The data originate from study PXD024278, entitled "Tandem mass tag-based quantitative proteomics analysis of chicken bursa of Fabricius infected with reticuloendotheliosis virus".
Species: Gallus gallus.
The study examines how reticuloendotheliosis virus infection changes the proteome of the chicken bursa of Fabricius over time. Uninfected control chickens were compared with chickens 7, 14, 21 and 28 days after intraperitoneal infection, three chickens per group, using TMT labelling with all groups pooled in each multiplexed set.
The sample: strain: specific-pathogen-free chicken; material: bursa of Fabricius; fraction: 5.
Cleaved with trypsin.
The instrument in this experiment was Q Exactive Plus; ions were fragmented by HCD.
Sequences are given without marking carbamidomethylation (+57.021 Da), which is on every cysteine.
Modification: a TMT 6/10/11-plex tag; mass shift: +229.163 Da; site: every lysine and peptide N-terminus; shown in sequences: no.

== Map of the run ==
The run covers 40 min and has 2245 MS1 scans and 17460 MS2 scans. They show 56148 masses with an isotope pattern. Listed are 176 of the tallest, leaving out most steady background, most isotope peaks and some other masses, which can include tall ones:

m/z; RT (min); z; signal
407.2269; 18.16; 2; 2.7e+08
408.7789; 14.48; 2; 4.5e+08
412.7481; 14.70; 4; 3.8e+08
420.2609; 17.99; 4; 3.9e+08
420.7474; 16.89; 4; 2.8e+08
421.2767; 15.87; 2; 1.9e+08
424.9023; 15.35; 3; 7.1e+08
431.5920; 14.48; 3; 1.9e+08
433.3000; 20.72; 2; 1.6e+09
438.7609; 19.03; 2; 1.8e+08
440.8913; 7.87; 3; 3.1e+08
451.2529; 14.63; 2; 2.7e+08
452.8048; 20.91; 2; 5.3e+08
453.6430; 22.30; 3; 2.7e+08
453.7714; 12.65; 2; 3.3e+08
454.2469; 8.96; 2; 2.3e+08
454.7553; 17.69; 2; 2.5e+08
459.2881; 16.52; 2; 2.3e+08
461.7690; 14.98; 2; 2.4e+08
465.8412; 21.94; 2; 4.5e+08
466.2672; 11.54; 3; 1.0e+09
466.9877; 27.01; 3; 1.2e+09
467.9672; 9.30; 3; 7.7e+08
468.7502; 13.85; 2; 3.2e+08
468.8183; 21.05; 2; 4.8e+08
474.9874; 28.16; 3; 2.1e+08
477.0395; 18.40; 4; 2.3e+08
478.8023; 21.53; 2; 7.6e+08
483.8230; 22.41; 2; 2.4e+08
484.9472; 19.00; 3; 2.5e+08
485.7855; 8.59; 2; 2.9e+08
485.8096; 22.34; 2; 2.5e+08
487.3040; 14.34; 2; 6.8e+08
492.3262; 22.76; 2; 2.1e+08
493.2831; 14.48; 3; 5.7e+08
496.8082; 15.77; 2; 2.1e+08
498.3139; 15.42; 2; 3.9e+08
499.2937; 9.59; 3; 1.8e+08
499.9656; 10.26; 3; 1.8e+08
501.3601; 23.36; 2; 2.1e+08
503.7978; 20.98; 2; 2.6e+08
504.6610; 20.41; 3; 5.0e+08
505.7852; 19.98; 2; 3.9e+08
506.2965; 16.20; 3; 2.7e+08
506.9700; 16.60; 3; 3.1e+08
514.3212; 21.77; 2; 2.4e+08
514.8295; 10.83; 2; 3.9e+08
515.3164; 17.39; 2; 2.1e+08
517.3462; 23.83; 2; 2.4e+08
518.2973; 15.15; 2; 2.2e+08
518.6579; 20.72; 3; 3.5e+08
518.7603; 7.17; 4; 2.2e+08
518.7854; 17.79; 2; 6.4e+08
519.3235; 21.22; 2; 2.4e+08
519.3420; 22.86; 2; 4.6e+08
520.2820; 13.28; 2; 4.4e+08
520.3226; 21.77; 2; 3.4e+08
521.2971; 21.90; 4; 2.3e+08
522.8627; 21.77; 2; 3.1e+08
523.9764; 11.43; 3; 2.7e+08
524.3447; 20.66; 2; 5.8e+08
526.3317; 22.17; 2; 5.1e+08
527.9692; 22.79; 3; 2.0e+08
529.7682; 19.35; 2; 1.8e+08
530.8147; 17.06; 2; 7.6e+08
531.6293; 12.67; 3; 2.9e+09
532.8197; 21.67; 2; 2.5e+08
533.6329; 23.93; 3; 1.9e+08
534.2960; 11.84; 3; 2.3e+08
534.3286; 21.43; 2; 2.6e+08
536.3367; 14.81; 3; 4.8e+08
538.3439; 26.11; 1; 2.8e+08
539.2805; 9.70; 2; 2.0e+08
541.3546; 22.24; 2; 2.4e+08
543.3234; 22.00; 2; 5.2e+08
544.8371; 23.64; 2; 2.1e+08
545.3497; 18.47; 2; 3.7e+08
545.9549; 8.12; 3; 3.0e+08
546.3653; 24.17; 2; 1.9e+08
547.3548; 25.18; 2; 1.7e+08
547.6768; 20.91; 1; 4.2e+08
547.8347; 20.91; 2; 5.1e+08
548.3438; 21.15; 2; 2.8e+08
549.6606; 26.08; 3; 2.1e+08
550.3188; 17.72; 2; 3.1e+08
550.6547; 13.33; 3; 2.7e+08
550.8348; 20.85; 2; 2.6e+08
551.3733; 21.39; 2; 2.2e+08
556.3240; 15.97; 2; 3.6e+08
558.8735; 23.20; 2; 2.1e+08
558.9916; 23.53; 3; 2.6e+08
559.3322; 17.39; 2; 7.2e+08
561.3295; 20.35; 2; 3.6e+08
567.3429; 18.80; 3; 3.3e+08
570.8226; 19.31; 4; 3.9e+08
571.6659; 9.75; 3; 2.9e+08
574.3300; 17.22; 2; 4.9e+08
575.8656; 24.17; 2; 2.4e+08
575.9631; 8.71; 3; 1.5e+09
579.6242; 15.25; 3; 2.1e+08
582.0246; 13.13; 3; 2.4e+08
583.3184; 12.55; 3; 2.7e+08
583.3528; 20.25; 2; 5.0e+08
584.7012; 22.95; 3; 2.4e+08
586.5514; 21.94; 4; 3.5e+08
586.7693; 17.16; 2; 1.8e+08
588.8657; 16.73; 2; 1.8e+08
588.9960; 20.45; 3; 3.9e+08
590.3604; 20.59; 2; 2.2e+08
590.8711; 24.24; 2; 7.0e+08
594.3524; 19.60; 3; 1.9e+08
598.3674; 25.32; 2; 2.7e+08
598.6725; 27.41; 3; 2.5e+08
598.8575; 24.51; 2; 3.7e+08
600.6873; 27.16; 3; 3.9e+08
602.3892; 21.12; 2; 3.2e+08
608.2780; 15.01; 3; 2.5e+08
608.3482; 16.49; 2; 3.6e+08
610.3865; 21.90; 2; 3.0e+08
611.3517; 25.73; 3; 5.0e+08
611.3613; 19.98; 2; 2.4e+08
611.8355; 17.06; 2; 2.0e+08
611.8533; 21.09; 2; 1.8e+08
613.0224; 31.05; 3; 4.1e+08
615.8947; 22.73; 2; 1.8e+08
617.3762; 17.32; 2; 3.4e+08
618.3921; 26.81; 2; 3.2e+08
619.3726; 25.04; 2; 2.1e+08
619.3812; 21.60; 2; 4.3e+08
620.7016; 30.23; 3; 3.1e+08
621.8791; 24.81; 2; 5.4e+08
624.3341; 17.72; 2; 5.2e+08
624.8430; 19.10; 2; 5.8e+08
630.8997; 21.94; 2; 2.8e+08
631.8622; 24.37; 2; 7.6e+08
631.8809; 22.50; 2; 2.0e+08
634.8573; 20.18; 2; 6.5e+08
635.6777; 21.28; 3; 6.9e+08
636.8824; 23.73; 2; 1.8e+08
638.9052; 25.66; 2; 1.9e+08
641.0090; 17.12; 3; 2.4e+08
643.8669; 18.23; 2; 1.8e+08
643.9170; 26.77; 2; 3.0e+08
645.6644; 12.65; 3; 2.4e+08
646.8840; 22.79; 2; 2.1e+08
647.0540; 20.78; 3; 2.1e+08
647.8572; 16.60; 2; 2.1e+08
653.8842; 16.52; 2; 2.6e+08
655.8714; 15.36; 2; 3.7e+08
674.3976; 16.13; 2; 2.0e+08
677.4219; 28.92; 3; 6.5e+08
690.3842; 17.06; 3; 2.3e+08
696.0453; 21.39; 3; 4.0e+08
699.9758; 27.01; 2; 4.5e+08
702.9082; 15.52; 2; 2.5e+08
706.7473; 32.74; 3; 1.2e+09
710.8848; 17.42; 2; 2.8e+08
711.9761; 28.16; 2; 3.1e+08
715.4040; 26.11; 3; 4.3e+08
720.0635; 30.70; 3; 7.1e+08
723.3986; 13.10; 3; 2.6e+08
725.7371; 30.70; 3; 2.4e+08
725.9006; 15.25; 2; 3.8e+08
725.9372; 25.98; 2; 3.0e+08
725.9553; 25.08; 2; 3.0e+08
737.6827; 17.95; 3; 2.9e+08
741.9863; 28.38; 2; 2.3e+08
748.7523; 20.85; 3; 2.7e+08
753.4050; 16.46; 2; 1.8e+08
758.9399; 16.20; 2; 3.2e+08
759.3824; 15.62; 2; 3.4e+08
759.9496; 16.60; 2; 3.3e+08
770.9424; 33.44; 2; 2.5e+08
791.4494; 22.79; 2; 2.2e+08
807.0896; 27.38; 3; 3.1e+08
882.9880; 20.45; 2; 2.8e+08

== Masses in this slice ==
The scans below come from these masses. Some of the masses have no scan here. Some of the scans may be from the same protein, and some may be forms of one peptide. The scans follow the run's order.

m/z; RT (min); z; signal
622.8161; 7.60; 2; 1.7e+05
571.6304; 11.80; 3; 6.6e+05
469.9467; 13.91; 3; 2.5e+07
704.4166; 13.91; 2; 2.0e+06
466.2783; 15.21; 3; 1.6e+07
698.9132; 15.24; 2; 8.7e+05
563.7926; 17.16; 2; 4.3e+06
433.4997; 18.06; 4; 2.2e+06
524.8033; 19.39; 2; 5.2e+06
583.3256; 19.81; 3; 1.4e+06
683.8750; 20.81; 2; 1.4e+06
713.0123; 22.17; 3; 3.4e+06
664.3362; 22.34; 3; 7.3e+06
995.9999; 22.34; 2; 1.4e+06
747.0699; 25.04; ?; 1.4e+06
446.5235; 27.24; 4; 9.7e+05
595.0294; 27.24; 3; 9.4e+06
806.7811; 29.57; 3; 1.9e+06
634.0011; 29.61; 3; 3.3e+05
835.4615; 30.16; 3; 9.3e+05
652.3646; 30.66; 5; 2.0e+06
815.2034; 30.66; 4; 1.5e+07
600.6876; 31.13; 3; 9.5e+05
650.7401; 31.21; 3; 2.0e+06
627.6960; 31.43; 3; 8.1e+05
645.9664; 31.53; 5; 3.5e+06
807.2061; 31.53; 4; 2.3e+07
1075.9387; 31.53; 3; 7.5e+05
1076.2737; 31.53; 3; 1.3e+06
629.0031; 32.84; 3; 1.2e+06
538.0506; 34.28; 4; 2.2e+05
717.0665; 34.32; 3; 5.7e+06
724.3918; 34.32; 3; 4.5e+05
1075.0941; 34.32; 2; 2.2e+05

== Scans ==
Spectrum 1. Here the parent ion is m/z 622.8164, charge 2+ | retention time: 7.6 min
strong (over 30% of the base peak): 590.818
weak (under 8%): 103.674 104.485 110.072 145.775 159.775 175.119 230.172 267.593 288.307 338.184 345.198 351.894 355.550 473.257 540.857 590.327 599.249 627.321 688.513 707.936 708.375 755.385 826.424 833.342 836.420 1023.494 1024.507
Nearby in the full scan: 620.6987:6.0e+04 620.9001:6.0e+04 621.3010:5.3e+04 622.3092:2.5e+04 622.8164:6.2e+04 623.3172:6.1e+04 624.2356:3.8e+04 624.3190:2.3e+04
Ranked matches:
- DQPGQAPM(+15.99)R - 90%
From: Ral GTPase activating protein catalytic alpha subunit 1 (RALGAPA1, A0A8V0XU56)
Assigned peaks: y_1 = 175.119 | b_1 = 345.198 | b_2 = 473.257 | b_4 = 627.321 | b_5 = 755.385 | b_6 = 826.424 | y_7-CH4SO = 708.375 | p-CH4SO^2+ = 590.818 | tag ion = 230.172

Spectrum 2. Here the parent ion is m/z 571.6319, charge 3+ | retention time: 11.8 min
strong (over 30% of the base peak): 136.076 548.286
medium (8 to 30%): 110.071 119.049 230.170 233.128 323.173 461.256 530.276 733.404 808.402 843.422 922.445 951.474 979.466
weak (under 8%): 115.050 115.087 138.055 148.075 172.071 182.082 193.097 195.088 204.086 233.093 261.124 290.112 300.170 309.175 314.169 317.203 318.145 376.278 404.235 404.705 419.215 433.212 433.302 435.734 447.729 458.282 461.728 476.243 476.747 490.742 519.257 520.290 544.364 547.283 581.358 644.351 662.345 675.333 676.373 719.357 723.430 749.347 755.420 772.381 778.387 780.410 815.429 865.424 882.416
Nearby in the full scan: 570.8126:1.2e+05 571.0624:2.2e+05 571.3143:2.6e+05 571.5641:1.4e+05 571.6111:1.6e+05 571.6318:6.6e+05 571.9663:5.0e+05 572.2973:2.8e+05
Ranked matches:
- LDCGPAHGQDGK - 99%
From: Histone-lysine N-methyltransferase, H3 lysine-79 specific (DOT1L, A0A8V1A616)
Assigned peaks: y_1 = 376.278 | y_2 = 433.302 | y_4 = 676.373 | y_5 = 733.404 | y_6^2+ = 435.734 | y_9^2+ = 548.286 | b_2 = 458.282 | b_4 = 675.333 | b_5 = 772.381 | b_6 = 843.422 | b_7^2+ = 490.742 | b_8^2+ = 519.257 | a_6 = 815.429 | immonium H = 110.071 | tag ion = 230.170

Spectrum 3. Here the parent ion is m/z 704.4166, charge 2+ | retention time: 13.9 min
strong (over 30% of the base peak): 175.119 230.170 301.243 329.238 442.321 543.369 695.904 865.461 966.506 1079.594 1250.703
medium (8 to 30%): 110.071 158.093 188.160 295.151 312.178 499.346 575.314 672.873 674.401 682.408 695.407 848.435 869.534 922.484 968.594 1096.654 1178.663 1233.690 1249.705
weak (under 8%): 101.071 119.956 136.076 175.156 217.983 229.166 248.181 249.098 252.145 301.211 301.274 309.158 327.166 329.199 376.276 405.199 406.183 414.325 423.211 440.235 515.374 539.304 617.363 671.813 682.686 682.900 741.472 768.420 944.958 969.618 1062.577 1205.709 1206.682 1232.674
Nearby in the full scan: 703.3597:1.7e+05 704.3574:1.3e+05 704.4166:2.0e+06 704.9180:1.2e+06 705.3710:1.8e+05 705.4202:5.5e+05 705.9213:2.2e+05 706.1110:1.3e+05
Ranked matches:
- VLTPTQVQHR - 99%
From: Phosphatidylethanolamine-binding protein 1 (PEBP1, A0A8V0ZTA5)
Assigned peaks: y_1 = 175.119 | y_2 = 312.178 | y_3 = 440.235 | y_4 = 539.304 | y_7 = 865.461 | y_8 = 966.506 | y_9 = 1079.594 | b_1 = 329.238 | b_2 = 442.321 | b_3 = 543.369 | b_5 = 741.472 | b_6 = 869.534 | b_7 = 968.594 | b_8 = 1096.654 | b_9^2+ = 617.363 | y_1-NH3 = 158.093 | y_2-NH3 = 295.151 | y_3-NH3 = 423.211 | y_7-NH3 = 848.435 | y_9-NH3 = 1062.577 | a_1 = 301.243 | a_2 = 414.325 | a_3 = 515.374 | p-H2O^2+ = 695.407 | p-NH3^2+ = 695.904 | internal PTQ-H2O = 309.158 | internal PTQ = 327.166 | immonium Q = 101.071 | immonium H = 110.071 | tag ion = 230.170

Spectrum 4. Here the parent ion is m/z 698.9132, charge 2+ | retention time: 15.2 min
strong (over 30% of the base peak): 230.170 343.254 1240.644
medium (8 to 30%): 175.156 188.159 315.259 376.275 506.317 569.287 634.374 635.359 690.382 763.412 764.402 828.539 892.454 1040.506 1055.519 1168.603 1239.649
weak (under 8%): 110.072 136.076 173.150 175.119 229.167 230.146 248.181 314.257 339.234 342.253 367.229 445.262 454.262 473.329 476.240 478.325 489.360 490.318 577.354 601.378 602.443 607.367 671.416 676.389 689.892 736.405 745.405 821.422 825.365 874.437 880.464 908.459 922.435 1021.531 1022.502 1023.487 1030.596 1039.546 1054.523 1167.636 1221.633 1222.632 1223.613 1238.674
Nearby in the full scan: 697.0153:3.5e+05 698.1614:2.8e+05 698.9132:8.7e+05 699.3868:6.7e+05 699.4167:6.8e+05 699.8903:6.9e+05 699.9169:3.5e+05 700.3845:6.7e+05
Ranked matches:
- HSDPELLK - 99%
From: DNA primase large subunit (PRIM2, A0A8V0X537)
Assigned peaks: y_1 = 376.275 | y_2 = 489.360 | y_3 = 602.443 | y_5 = 828.539 | y_7 = 1030.596 | b_1 = 367.229 | b_2 = 454.262 | b_3 = 569.287 | b_6 = 908.459 | a_1 = 339.234 | immonium H = 110.072 | tag ion = 230.170
Probably co-isolated: LYEEGSNK [z=2] - y_2 = 490.318 | b_2 = 506.317 | y_3 = 577.354 | y_4 = 634.374 | b_3 = 635.359 | y_5 = 763.412 | b_4 = 764.402 | b_5 = 821.422 | y_6 = 892.454 | b_7 = 1022.502 | y_7 = 1055.519

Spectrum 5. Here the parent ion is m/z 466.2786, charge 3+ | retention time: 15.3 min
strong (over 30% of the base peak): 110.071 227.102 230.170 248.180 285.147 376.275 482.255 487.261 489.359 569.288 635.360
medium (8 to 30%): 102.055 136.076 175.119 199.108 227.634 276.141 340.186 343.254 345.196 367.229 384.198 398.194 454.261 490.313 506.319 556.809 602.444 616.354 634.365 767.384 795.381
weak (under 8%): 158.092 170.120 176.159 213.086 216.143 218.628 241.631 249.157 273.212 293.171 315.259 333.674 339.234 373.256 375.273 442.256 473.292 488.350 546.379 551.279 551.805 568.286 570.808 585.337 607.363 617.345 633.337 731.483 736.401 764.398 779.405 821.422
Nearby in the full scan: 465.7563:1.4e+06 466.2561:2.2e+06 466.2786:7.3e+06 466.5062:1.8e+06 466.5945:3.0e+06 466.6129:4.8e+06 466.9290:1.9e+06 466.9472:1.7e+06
The same neutral mass as scan 4, at another charge and at about the same time. Recurring here: scan 4's b_1, b_2, b_3, y_1, y_2 and y_3.
Ranked matches:
- HSDPELLK - 99%
From: DNA primase large subunit (PRIM2, A0A8V0X537)
Assigned peaks: y_1 = 376.275 | y_2 = 489.359 | y_3 = 602.444 | y_4 = 731.483 | b_1 = 367.229 | b_2 = 454.261 | b_2^2+ = 227.634 | b_3 = 569.288 | b_3^2+ = 285.147 | b_4^2+ = 333.674 | b_5 = 795.381 | b_5^2+ = 398.194 | b_2-H2O^2+ = 218.628 | b_3-H2O = 551.279 | b_3-H2O^2+ = 276.141 | a_1 = 339.234 | a_5 = 767.384 | internal PE-CO = 199.108 | internal DP = 213.086 | internal PE = 227.102 | internal PEL = 340.186 | immonium E = 102.055 | immonium H = 110.071 | tag ion = 230.170

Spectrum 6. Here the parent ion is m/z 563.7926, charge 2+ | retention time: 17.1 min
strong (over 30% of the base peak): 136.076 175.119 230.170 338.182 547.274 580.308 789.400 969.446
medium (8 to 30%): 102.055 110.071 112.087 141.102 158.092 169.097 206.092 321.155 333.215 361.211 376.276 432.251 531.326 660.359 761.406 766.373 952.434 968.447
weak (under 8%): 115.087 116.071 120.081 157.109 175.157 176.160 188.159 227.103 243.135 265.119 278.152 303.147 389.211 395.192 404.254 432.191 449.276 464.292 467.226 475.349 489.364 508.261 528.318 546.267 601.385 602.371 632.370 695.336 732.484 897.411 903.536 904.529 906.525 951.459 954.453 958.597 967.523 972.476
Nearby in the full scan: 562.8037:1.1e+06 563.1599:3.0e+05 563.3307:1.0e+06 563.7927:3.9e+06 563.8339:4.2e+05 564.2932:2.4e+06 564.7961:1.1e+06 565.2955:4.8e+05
Ranked matches:
- MADIEYR - 99%
From: Activator 1 subunit 5 (RFC5, A0A8V0X773)
Assigned peaks: y_1 = 175.119 | y_2 = 338.182 | y_3 = 467.226 | y_4 = 580.308 | y_5 = 695.336 | y_6 = 766.373 | b_1 = 361.211 | b_2 = 432.251 | b_3 = 547.274 | b_4 = 660.359 | b_5 = 789.400 | y_1-H2O = 157.109 | y_1-NH3 = 158.092 | y_2-NH3 = 321.155 | a_1 = 333.215 | a_2 = 404.254 | a_5 = 761.406 | internal IE = 243.135 | immonium E = 102.055 | immonium R-NH3 = 112.087 | immonium Y = 136.076 | tag ion = 230.170

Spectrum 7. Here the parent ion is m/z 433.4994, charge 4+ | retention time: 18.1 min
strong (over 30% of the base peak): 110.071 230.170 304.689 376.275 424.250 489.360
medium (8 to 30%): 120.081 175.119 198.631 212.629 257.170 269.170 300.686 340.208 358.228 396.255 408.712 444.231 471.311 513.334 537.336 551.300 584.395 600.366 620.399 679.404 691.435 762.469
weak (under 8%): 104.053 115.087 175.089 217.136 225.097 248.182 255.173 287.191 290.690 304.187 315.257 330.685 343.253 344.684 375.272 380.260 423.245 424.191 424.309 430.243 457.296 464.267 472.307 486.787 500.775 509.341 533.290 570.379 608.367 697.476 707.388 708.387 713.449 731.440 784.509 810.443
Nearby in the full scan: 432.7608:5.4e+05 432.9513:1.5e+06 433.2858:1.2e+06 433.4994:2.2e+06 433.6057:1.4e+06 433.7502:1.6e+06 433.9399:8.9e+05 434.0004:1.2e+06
Ranked matches:
- SFSHAGALFAHK - 99%
From: Zinc finger protein X-linked (ZFX, F1NQX8)
Assigned peaks: y_1 = 376.275 | y_2 = 513.334 | y_2^2+ = 257.170 | y_4 = 731.440 | y_7^2+ = 486.787 | y_10^3+ = 423.245 | b_2 = 464.267 | b_3 = 551.300 | b_4^2+ = 344.684 | b_6^2+ = 408.712 | b_7^2+ = 444.231 | b_8^2+ = 500.775 | b_3-H2O = 533.290 | immonium H = 110.071 | immonium F = 120.081 | tag ion = 230.170
Probably co-isolated: GHIAAMLK [z=3] - b_2 = 424.250 | y_2 = 489.360 | b_3 = 537.336 | b_4 = 608.367 | y_3 = 620.399 | b_5 = 679.404 | y_4 = 691.435 | y_5 = 762.469 | b_6 = 810.443

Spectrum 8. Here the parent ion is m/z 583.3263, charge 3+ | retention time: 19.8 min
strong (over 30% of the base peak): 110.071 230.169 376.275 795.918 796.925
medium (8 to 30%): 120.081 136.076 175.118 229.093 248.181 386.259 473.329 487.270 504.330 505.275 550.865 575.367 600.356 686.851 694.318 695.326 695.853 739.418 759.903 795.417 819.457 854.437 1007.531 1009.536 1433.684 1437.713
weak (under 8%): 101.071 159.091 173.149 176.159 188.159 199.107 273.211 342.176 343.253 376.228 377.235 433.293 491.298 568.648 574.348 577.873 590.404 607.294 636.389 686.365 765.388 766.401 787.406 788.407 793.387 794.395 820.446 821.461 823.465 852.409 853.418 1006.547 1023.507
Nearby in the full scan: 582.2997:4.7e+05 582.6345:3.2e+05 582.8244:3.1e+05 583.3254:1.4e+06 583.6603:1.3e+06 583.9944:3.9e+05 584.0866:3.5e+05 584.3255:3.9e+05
Ranked matches:
- FCKDTFDK - 99%
From: Ras-related protein Rab-34 (RAB34, A0A8V1AGP3)
Assigned peaks: y_1 = 376.275 | y_2 = 491.298 | y_4 = 739.418 | y_5 = 854.437 | y_7^2+ = 686.365 | b_1 = 377.235 | b_4 = 1009.536 | b_4^2+ = 505.275 | b_7^2+ = 686.851 | immonium F = 120.081 | tag ion = 230.169

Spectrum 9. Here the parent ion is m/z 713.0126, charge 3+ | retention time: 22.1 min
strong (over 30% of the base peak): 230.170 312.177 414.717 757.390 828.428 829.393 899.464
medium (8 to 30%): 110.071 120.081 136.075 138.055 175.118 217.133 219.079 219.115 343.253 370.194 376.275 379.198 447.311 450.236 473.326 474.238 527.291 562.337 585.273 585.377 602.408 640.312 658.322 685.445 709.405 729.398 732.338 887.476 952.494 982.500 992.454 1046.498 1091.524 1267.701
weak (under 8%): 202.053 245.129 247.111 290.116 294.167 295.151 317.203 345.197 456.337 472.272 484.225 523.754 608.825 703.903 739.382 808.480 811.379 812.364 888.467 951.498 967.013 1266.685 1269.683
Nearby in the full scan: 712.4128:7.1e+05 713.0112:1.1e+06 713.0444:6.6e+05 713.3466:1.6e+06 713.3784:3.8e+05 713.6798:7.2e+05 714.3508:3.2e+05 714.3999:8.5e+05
Ranked matches:
- DEPSVAAM(+15.99)VYPFTGDHR - 99%
From: ATP-citrate synthase (RCJMB04_6f14, Q5F3V2)
Assigned peaks: y_1 = 175.118 | y_2 = 312.177 | y_4 = 484.225 | y_5 = 585.273 | y_6 = 732.338 | y_7 = 829.393 | y_8 = 992.454 | y_9 = 1091.524 | b_1 = 345.197 | b_2 = 474.238 | b_4 = 658.322 | b_5 = 757.390 | b_6 = 828.428 | b_7 = 899.464 | b_8 = 1046.498 | y_2-H2O = 294.167 | y_2-NH3 = 295.151 | y_7-H2O = 811.379 | y_7-NH3 = 812.364 | b_4-H2O = 640.312 | b_5-H2O = 739.382 | b_8-CH4SO = 982.500 | a_1 = 317.203 | a_5 = 729.398 | internal PF-CO = 217.133 | internal AM(+15.99) = 219.079 | internal M(+15.99)V-CO = 219.115 | internal PF = 245.129 | internal M(+15.99)V = 247.111 | internal AAM(+15.99) = 290.116 | immonium H = 110.071 | immonium F = 120.081 | immonium Y = 136.075 | tag ion = 230.170

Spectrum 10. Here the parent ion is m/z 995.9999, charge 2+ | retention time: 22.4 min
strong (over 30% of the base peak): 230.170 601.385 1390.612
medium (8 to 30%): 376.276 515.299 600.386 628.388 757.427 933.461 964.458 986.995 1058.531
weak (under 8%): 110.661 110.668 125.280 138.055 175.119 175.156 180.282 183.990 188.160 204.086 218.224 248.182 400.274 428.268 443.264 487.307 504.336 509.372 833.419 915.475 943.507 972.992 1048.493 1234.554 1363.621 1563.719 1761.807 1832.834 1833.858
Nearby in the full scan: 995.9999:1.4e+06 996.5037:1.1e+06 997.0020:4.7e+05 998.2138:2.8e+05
Ranked matches:
- PTSIEWDGCDPQK - 99%
From: Phosphatidylethanolamine-binding protein 1 (PEBP1, A0A8V0ZTA5)
Assigned peaks: y_1 = 376.276 | y_2 = 504.336 | y_3 = 601.385 | y_6 = 933.461 | y_7 = 1048.493 | y_8 = 1234.554 | y_9 = 1363.621 | y_11 = 1563.719 | b_2 = 428.268 | b_3 = 515.299 | b_4 = 628.388 | b_5 = 757.427 | b_6 = 943.507 | b_7 = 1058.531 | b_10 = 1390.612 | a_2 = 400.274 | a_3 = 487.307 | a_4 = 600.386 | p-H2O^2+ = 986.995 | tag ion = 230.170

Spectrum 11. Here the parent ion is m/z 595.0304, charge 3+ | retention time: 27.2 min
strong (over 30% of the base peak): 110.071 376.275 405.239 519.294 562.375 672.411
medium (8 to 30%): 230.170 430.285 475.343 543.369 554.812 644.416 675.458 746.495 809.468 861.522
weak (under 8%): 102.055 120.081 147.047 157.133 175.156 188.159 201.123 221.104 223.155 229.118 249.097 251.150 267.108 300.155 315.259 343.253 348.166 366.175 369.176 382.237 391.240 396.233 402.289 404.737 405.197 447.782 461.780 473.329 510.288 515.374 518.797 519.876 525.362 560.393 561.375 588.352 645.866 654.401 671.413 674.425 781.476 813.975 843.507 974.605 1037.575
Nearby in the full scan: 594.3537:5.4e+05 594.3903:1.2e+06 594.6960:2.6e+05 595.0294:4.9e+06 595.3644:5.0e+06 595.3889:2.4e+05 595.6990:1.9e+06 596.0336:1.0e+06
Ranked matches:
- ISLEHIDALSVK - 99%
From: DNA primase large subunit (PRIM2, A0A8V0X537)
Assigned peaks: y_1 = 376.275 | y_2 = 475.343 | y_3 = 562.375 | y_4 = 675.458 | y_5 = 746.495 | y_6 = 861.522 | y_7 = 974.605 | b_1 = 343.253 | b_2 = 430.285 | b_3 = 543.369 | b_4 = 672.411 | b_5 = 809.468 | b_5^2+ = 405.239 | b_6^2+ = 461.780 | b_7 = 1037.575 | b_7^2+ = 519.294 | b_8^2+ = 554.812 | y_6-H2O = 843.507 | b_3-H2O = 525.362 | b_4-H2O = 654.401 | b_5-H2O^2+ = 396.233 | b_7-H2O^2+ = 510.288 | b_10-H2O^2+ = 645.866 | a_1 = 315.259 | a_2 = 402.289 | a_3 = 515.374 | a_4 = 644.416 | a_5 = 781.476 | internal SL = 201.123 | internal HI-CO = 223.155 | internal ID = 229.118 | internal EH-H2O = 249.097 | internal HI = 251.150 | internal EH = 267.108 | internal IDA = 300.155 | internal HID = 366.175 | immonium E = 102.055 | immonium H = 110.071 | tag ion = 230.170

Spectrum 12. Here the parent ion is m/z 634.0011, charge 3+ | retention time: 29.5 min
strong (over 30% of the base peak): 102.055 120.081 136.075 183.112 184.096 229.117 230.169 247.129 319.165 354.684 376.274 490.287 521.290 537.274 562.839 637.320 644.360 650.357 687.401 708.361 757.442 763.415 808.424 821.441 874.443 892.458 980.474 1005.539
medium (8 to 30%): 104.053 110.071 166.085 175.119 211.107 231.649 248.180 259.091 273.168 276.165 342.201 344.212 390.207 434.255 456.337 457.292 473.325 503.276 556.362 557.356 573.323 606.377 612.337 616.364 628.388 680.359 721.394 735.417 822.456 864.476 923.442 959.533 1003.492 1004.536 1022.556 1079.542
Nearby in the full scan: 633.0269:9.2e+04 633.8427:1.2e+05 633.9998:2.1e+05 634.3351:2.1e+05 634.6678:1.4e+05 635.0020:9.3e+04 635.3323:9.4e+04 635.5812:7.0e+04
Ranked matches:
- M(+15.99)LM(+15.99)ALVGDSALFNTR - 99%
From: Cytosolic phospholipase A2 (PLA2G4A, P49147)
Assigned peaks: y_1 = 175.119 | y_2 = 276.165 | y_3 = 390.207 | y_4 = 537.274 | y_5 = 650.357 | y_6 = 721.394 | y_7 = 808.424 | y_9 = 980.474 | y_10 = 1079.542 | b_2 = 490.287 | b_3 = 637.320 | b_4 = 708.361 | b_5 = 821.441 | b_3-CH4SO = 573.323 | b_4-CH4SO = 644.360 | b_5-CH4SO = 757.442 | a_4 = 680.359 | immonium M = 104.053 | immonium F = 120.081 | tag ion = 230.169

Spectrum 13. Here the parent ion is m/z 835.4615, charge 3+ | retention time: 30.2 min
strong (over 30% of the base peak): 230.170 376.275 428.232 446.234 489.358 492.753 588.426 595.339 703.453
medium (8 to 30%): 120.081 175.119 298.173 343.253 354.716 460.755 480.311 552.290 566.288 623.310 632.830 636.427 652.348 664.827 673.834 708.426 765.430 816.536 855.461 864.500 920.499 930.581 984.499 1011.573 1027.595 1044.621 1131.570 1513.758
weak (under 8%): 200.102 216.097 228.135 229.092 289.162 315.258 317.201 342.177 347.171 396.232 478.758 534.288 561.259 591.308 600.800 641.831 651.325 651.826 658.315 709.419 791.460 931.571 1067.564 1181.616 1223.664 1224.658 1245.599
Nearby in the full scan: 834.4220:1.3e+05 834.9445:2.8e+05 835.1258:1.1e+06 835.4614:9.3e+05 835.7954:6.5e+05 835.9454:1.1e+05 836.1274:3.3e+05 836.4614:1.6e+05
Ranked matches:
- LHDLM(+15.99)EFNTLNNLDVIK as its M+1 isotope - 99%
From: Cytosolic phospholipase A2 (PLA2G4A, P49147)
Assigned peaks: y_1 = 376.275 | y_2 = 489.358 | y_3 = 588.426 | y_4 = 703.453 | y_5 = 816.536 | y_6 = 930.581 | y_7 = 1044.621 | b_1 = 343.253 | b_2 = 480.311 | b_3 = 595.339 | b_3^2+ = 298.173 | b_4 = 708.426 | b_4^2+ = 354.716 | b_5 = 855.461 | b_5^2+ = 428.232 | b_6 = 984.499 | b_6^2+ = 492.753 | b_7 = 1131.570 | b_7^2+ = 566.288 | b_8 = 1245.599 | b_8^2+ = 623.310 | b_9^2+ = 673.834 | y_7-NH3 = 1027.595 | b_5-CH4SO = 791.460 | b_6-CH4SO = 920.499 | b_7-CH4SO = 1067.564 | b_8-CH4SO = 1181.616 | b_9-H2O^2+ = 664.827 | a_1 = 315.258 | internal NT = 216.097 | internal LN = 228.135 | internal NN = 229.092 | internal LNN = 342.177 | immonium F = 120.081 | tag ion = 230.170

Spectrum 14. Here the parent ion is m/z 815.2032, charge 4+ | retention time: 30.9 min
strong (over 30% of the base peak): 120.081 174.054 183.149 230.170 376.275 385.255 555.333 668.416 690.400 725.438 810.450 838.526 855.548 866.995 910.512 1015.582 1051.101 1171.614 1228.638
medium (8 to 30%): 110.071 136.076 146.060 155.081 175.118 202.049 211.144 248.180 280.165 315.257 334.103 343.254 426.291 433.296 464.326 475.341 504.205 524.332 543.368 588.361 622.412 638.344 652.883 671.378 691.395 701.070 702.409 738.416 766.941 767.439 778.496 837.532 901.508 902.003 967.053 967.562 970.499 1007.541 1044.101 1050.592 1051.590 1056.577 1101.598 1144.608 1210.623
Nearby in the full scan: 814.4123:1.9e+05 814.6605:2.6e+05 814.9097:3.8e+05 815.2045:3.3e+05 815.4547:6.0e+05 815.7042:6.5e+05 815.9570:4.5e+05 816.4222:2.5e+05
Ranked matches:
- PVELGLW(+31.99)DGPLSLSEVEQKPAHPLR - 90%
From: Phosphatidylethanolamine-binding protein 1 (PEBP1, A0A8V0ZTA5)
Assigned peaks: y_1 = 175.118 | y_3 = 385.255 | y_6 = 690.400 | y_7^2+ = 524.332 | y_8^2+ = 588.361 | y_9^2+ = 652.883 | y_10^2+ = 702.409 | y_11^2+ = 766.941 | y_12^2+ = 810.450 | y_13^2+ = 866.995 | y_14^2+ = 910.512 | y_15^2+ = 967.053 | y_16^2+ = 1015.582 | y_17^2+ = 1044.101 | y_18^2+ = 1101.598 | y_19^2+ = 1210.623 | b_2 = 426.291 | b_3 = 555.333 | b_4 = 668.416 | b_5 = 725.438 | b_6 = 838.526 | b_7 = 1056.577 | b_8 = 1171.614 | b_9 = 1228.638 | y_14-H2O^2+ = 901.508 | y_14-NH3^2+ = 902.003 | internal GP = 155.081 | internal PL-CO = 183.149 | internal PL = 211.144 | internal W(+31.99)D = 334.103 | internal GLW(+31.99)D = 504.205 | immonium H = 110.071 | tag ion = 230.170 | y_11^2+ iso1 = 767.439 | y_15^2+ iso1 = 967.562

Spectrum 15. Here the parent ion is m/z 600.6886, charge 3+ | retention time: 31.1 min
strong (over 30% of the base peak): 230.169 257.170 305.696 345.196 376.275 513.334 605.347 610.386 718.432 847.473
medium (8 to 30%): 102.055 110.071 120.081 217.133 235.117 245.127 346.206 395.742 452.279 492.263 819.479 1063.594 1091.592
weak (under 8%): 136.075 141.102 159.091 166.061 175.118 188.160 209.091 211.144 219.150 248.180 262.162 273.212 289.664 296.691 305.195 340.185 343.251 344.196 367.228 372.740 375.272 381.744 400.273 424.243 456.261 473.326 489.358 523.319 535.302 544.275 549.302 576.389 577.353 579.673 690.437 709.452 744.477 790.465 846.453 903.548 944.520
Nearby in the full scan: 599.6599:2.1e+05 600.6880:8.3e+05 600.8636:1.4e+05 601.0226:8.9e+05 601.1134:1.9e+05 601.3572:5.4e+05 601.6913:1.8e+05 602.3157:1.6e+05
Ranked matches:
- N(+0.98)FLIEPFVPHK - 99%
From: ATP-citrate synthase (RCJMB04_6f14, Q5F3V2)
Assigned peaks: y_1 = 376.275 | y_2 = 513.334 | y_2^2+ = 257.170 | y_3 = 610.386 | y_3^2+ = 305.696 | y_4 = 709.452 | b_1 = 345.196 | b_2 = 492.263 | b_3 = 605.347 | b_4 = 718.432 | b_5 = 847.473 | b_6 = 944.520 | b_7 = 1091.592 | a_3 = 577.353 | a_4 = 690.437 | a_5 = 819.479 | a_7 = 1063.594 | internal PF-CO = 217.133 | internal PH = 235.117 | internal PF = 245.127 | internal IEP = 340.185 | internal PFV = 344.196 | immonium E = 102.055 | immonium H = 110.071 | immonium F = 120.081 | tag ion = 230.169

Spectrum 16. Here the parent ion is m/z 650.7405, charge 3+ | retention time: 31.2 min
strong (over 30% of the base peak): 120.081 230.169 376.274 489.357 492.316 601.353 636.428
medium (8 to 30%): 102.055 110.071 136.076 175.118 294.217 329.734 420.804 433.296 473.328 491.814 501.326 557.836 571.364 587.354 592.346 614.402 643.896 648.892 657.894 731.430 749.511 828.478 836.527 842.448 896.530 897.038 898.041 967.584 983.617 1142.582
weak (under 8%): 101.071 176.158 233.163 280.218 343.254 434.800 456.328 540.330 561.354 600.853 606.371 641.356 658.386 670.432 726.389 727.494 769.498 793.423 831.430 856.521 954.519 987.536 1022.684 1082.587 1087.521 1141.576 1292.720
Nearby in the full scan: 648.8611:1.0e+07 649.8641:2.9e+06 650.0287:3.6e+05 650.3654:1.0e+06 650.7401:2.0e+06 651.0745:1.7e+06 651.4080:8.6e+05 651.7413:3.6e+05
Ranked matches:
- KAPLDMSLFLK - 99%
From: Unconventional myosin-Va (MYO5A, Q02440)
Assigned peaks: y_1 = 376.274 | y_2 = 489.357 | y_3 = 636.428 | y_4 = 749.511 | y_6 = 967.584 | b_1^2+ = 294.217 | b_2^2+ = 329.734 | b_4^2+ = 434.800 | b_5 = 983.617 | b_5^2+ = 492.316 | b_6^2+ = 557.836 | b_7^2+ = 601.353 | b_8^2+ = 657.894 | b_9^2+ = 731.430 | b_7-H2O^2+ = 592.346 | b_8-H2O^2+ = 648.892 | immonium F = 120.081 | tag ion = 230.169

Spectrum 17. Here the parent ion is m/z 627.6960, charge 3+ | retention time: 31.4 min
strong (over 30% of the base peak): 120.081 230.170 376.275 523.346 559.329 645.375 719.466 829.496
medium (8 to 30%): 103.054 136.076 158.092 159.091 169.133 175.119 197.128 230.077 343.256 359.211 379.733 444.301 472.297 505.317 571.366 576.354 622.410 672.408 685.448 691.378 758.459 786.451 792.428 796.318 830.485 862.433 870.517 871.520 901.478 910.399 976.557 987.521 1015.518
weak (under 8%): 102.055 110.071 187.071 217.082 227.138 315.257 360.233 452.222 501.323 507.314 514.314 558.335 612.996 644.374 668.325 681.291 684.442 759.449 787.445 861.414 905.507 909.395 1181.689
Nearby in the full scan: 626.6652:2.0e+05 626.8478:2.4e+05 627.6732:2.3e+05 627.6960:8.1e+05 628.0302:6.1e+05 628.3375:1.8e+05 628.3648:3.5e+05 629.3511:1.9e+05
Ranked matches:
- SLTNLAFLTDAEK - 99%
From: Neuron navigator 1 (NAV1, A0A8V1AD28)
Assigned peaks: y_1 = 376.275 | y_2 = 505.317 | y_3 = 576.354 | y_4 = 691.378 | y_5 = 792.428 | y_6 = 905.507 | b_4 = 645.375 | b_5 = 758.459 | b_6 = 829.496 | b_7 = 976.557 | y_3-NH3 = 559.329 | internal DA = 187.071 | internal TD = 217.082 | immonium E = 102.055 | immonium F = 120.081 | tag ion = 230.170

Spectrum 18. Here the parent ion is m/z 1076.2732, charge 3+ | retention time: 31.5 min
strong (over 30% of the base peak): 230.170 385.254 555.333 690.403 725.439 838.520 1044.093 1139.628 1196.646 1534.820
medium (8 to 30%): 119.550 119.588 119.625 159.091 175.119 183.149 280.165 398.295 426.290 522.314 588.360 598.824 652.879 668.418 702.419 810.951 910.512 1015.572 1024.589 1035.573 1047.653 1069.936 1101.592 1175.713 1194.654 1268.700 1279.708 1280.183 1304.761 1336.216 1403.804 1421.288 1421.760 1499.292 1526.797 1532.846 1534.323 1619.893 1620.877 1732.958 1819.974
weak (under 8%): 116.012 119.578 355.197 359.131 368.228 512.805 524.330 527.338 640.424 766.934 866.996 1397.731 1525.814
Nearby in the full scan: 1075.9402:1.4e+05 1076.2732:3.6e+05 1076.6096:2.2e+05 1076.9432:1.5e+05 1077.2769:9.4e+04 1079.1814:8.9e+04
Ranked matches:
- PVELGLWDGPLSLSEVEQKPAHPLR as its M+1 isotope - 99%
From: Phosphatidylethanolamine-binding protein 1 (PEBP1, A0A8V0ZTA5)
Assigned peaks: y_1 = 175.119 | y_3 = 385.254 | y_4 = 522.314 | y_6 = 690.403 | y_7 = 1047.653 | y_7^2+ = 524.330 | y_8 = 1175.713 | y_8^2+ = 588.360 | y_9 = 1304.761 | y_9^2+ = 652.879 | y_10 = 1403.804 | y_10^2+ = 702.419 | y_11 = 1532.846 | y_11^2+ = 766.934 | y_12 = 1619.893 | y_13 = 1732.958 | y_13^2+ = 866.996 | y_14^2+ = 910.512 | y_16^2+ = 1015.572 | y_17^2+ = 1044.093 | y_18^2+ = 1101.592 | y_19^2+ = 1194.654 | y_21^2+ = 1279.708 | y_22^2+ = 1336.216 | b_2 = 426.290 | b_3 = 555.333 | b_4 = 668.418 | b_5 = 725.439 | b_6 = 838.520 | b_7 = 1024.589 | b_8 = 1139.628 | b_9 = 1196.646 | b_19^2+ = 1268.700 | b_22^2+ = 1421.288 | y_3-NH3 = 368.228 | y_17-NH3^2+ = 1035.573 | a_2 = 398.295 | a_3 = 527.338 | a_4 = 640.424 | p-H2O^3+ = 1069.936 | internal GPLS = 355.197 | internal WDG = 359.131 | immonium W = 159.091 | tag ion = 230.170

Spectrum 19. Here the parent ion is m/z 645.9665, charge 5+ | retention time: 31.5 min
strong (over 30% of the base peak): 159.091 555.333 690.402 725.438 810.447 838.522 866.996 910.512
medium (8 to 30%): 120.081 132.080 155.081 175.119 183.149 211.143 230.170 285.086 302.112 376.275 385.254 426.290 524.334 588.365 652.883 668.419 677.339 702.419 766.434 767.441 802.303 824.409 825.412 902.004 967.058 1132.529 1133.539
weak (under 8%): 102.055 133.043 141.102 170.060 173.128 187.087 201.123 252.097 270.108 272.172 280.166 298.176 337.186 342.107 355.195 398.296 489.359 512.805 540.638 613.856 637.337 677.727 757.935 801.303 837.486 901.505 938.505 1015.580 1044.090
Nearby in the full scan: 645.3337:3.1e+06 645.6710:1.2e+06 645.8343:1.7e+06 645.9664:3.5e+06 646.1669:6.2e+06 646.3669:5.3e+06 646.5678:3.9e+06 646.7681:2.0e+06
Compared with scan 14, this peptide measures about 31.99 Da lighter. The peaks in common include scan 14's y_9^2+, y_10^2+, y_12^2+, y_13^2+, y_14^2+, y_15^2+, y_16^2+ and y_17^2+.
Ranked matches:
- PVELGLWDGPLSLSEVEQKPAHPLR - 99%
From: Phosphatidylethanolamine-binding protein 1 (PEBP1, A0A8V0ZTA5)
Assigned peaks: y_1 = 175.119 | y_3 = 385.254 | y_6 = 690.402 | y_7^2+ = 524.334 | y_8^2+ = 588.365 | y_9^2+ = 652.883 | y_10^2+ = 702.419 | y_12^2+ = 810.447 | y_12^3+ = 540.638 | y_13^2+ = 866.996 | y_14^2+ = 910.512 | y_15^2+ = 967.058 | y_16^2+ = 1015.580 | y_17^2+ = 1044.090 | b_2 = 426.290 | b_3 = 555.333 | b_4 = 668.419 | b_5 = 725.438 | b_6 = 838.522 | y_11-H2O^2+ = 757.935 | y_14-H2O^2+ = 901.505 | y_14-NH3^2+ = 902.004 | a_2 = 398.296 | internal GP = 155.081 | internal LS-CO = 173.128 | internal PL-CO = 183.149 | internal LS = 201.123 | internal PL = 211.143 | internal DGP = 270.108 | internal PLS-H2O = 280.166 | internal PLS = 298.176 | internal WD = 302.112 | internal GPLS = 355.195 | immonium E = 102.055 | immonium W = 159.091 | tag ion = 230.170

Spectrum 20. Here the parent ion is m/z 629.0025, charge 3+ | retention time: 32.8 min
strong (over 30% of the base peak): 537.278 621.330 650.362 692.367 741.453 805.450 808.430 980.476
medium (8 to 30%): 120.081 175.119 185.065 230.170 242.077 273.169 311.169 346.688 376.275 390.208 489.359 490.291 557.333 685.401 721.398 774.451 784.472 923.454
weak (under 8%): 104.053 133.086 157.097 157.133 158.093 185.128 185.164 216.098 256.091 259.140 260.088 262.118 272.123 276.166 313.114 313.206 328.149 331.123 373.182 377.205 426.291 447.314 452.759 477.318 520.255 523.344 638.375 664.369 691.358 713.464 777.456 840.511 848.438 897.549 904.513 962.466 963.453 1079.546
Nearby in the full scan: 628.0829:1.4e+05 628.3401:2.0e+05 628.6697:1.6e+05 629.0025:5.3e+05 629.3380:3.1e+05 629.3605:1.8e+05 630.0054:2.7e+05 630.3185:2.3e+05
Ranked matches:
- M(+15.99)LMALVGDSALFNTR as its M+1 isotope - 99%
From: Cytosolic phospholipase A2 (PLA2G4A, P49147)
Assigned peaks: y_1 = 175.119 | y_2 = 276.166 | y_3 = 390.208 | y_4 = 537.278 | y_5 = 650.362 | y_6 = 721.398 | y_7 = 808.430 | y_8 = 923.454 | y_9 = 980.476 | y_10 = 1079.546 | b_1 = 377.205 | b_2 = 490.291 | b_3 = 621.330 | b_4 = 692.367 | b_5 = 805.450 | b_6 = 904.513 | y_1-NH3 = 158.093 | y_2-NH3 = 259.140 | y_3-NH3 = 373.182 | y_4-NH3 = 520.255 | y_9-H2O = 962.466 | y_9-NH3 = 963.453 | b_2-CH4SO = 426.291 | b_3-CH4SO = 557.333 | b_5-CH4SO = 741.453 | a_4 = 664.369 | a_5 = 777.456 | internal VG = 157.097 | internal AL-CO = 157.133 | internal AL = 185.128 | internal NT = 216.098 | internal GDS-H2O = 242.077 | internal GDS = 260.088 | internal FN = 262.118 | internal VGD = 272.123 | internal GDSA = 331.123 | immonium M = 104.053 | immonium F = 120.081 | tag ion = 230.170

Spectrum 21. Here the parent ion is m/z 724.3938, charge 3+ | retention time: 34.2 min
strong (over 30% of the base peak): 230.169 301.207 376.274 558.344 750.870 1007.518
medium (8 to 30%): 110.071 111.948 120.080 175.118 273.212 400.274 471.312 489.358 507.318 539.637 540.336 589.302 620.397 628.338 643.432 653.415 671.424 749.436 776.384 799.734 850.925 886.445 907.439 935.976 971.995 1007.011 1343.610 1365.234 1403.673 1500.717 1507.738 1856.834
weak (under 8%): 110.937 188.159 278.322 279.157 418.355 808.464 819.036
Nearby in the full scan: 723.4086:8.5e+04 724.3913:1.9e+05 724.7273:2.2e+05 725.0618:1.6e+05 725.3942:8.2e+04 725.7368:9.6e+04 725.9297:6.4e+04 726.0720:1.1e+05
Ranked matches:
- AVASLPPEQMFELMK, carrying a sodium ion in place of a proton (+21.982 Da) at an undetermined site - 90%
From: Cleavage stimulation factor subunit 2 (CSTF2, A0A8V0YX48)
Assigned peaks: y_1 = 376.274 | y_2 = 507.318 | y_3 = 620.397 | y_7^2+ = 589.302 | y_9 = 1403.673 | y_10 = 1500.717 | y_10^2+ = 750.870 | y_12^2+ = 850.925 | y_13^2+ = 886.445 | y_14^2+ = 935.976 | b_1 = 301.207 | b_2 = 400.274 | b_3 = 471.312 | b_4 = 558.344 | b_5 = 671.424 | b_4-H2O = 540.336 | b_5-H2O = 653.415 | a_1 = 273.212 | a_5 = 643.432 | immonium F = 120.080 | tag ion = 230.169

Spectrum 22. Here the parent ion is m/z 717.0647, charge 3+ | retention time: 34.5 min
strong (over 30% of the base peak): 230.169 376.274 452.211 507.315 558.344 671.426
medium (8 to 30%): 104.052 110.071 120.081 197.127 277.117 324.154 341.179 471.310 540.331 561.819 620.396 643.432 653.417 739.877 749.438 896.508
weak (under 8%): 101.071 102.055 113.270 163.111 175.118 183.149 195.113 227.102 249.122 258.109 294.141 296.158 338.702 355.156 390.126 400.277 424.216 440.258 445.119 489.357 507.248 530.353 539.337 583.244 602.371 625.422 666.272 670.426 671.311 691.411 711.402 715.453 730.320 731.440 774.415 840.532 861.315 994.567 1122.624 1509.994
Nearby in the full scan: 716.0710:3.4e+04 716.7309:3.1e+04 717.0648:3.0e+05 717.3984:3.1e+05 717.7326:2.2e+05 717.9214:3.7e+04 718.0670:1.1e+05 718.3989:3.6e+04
Against scan 21, the neutral mass is about 21.99 Da lighter. Recurring here: that scan's b_2, b_3, b_4, b_5, y_1, y_2 and y_3. Moved by the same mass, divided by the ion's charge: that scan's y_10^2+ to 739.877.
Ranked matches:
- AVASLPPEQMFELMK - 99%
From: Cleavage stimulation factor subunit 2 (CSTF2, A0A8V0YX48)
Assigned peaks: y_1 = 376.274 | y_2 = 507.315 | y_3 = 620.396 | y_4 = 749.438 | y_5 = 896.508 | y_10^2+ = 739.877 | b_2 = 400.277 | b_3 = 471.310 | b_4 = 558.344 | b_5 = 671.426 | b_8 = 994.567 | b_9 = 1122.624 | b_4-H2O = 540.331 | b_5-H2O = 653.417 | a_5 = 643.432 | internal PP = 195.113 | internal PE = 227.102 | internal FE-CO = 249.122 | internal EQ = 258.109 | internal FE = 277.117 | internal PPE = 324.154 | internal PPEQ = 452.211 | internal PPEQMF = 730.320 | immonium Q = 101.071 | immonium E = 102.055 | immonium M = 104.052 | immonium F = 120.081 | tag ion = 230.169

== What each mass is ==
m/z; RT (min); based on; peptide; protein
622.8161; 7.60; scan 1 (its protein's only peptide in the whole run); DQPGQAPM(+15.99)R; RALGAPA1 (rests on one peptide)
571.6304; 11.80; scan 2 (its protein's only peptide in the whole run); LDCGPAHGQDGK; DOT1L (rests on one peptide)
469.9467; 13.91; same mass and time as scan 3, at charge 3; VLTPTQVQHR; PEBP1
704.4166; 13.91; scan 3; VLTPTQVQHR; PEBP1
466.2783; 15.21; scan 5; HSDPELLK; PRIM2
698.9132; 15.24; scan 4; HSDPELLK; PRIM2
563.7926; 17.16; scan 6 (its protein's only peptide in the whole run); MADIEYR; RFC5 (rests on one peptide)
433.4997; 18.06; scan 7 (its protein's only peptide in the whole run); SFSHAGALFAHK; ZFX (rests on one peptide)
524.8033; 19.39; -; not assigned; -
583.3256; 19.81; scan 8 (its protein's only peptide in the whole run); FCKDTFDK; RAB34 (rests on one peptide)
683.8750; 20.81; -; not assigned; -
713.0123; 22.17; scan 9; DEPSVAAM(+15.99)VYPFTGDHR; ATP-citrate synthase (Q5F3V2)
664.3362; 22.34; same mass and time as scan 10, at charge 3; PTSIEWDGCDPQK; PEBP1
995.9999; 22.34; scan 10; PTSIEWDGCDPQK; PEBP1
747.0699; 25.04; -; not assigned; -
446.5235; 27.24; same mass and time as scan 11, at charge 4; ISLEHIDALSVK; PRIM2
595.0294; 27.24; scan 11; ISLEHIDALSVK; PRIM2
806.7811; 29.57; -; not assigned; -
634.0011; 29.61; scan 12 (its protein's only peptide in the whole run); M(+15.99)LM(+15.99)ALVGDSALFNTR; PLA2G4A (rests on one peptide)
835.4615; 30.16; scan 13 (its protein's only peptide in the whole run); LHDLM(+15.99)EFNTLNNLDVIK as its M+1 isotope; PLA2G4A (rests on one peptide)
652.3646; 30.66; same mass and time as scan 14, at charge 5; PVELGLW(+31.99)DGPLSLSEVEQKPAHPLR; PEBP1
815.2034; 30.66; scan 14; PVELGLW(+31.99)DGPLSLSEVEQKPAHPLR; PEBP1
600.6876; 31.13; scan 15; N(+0.98)FLIEPFVPHK; ATP-citrate synthase (Q5F3V2)
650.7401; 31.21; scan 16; KAPLDMSLFLK; MYO5A
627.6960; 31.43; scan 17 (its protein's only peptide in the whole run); SLTNLAFLTDAEK; NAV1 (rests on one peptide)
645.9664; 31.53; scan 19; PVELGLWDGPLSLSEVEQKPAHPLR; PEBP1
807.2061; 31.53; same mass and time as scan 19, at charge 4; PVELGLWDGPLSLSEVEQKPAHPLR; PEBP1
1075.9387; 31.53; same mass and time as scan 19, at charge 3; PVELGLWDGPLSLSEVEQKPAHPLR; PEBP1
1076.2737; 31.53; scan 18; PVELGLWDGPLSLSEVEQKPAHPLR as its M+1 isotope; PEBP1
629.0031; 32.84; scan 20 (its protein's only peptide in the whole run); M(+15.99)LMALVGDSALFNTR as its M+1 isotope; PLA2G4A (rests on one peptide)
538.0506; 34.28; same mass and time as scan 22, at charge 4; AVASLPPEQMFELMK; CSTF2
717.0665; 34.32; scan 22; AVASLPPEQMFELMK; CSTF2
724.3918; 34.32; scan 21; AVASLPPEQMFELMK and a sodium ion in place of a proton (+21.982 Da), position not fixed by the fragments; CSTF2
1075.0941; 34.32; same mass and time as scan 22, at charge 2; AVASLPPEQMFELMK; CSTF2

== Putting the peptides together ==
- Scans 3, 10, 14, 18 and 19: 3 peptides of Phosphatidylethanolamine-binding protein 1 (PEBP1, A0A8V0ZTA5). These scans cover residues 2-26 and 40-62 of its 187 residues.
- Scans 4, 5 and 11: 2 peptides of DNA primase large subunit (PRIM2, A0A8V0X537). These scans cover residues 289-300 and 406-413 of its 526 residues.
- Scans 9 and 15: 2 peptides of ATP-citrate synthase (RCJMB04_6f14, Q5F3V2). These scans cover residues 104-114 and 522-538 of its 1101 residues.
- Scans 12, 13 and 20: 2 peptides of Cytosolic phospholipase A2 (PLA2G4A, P49147). These scans cover residues 468-482 and 693-709 of its 748 residues.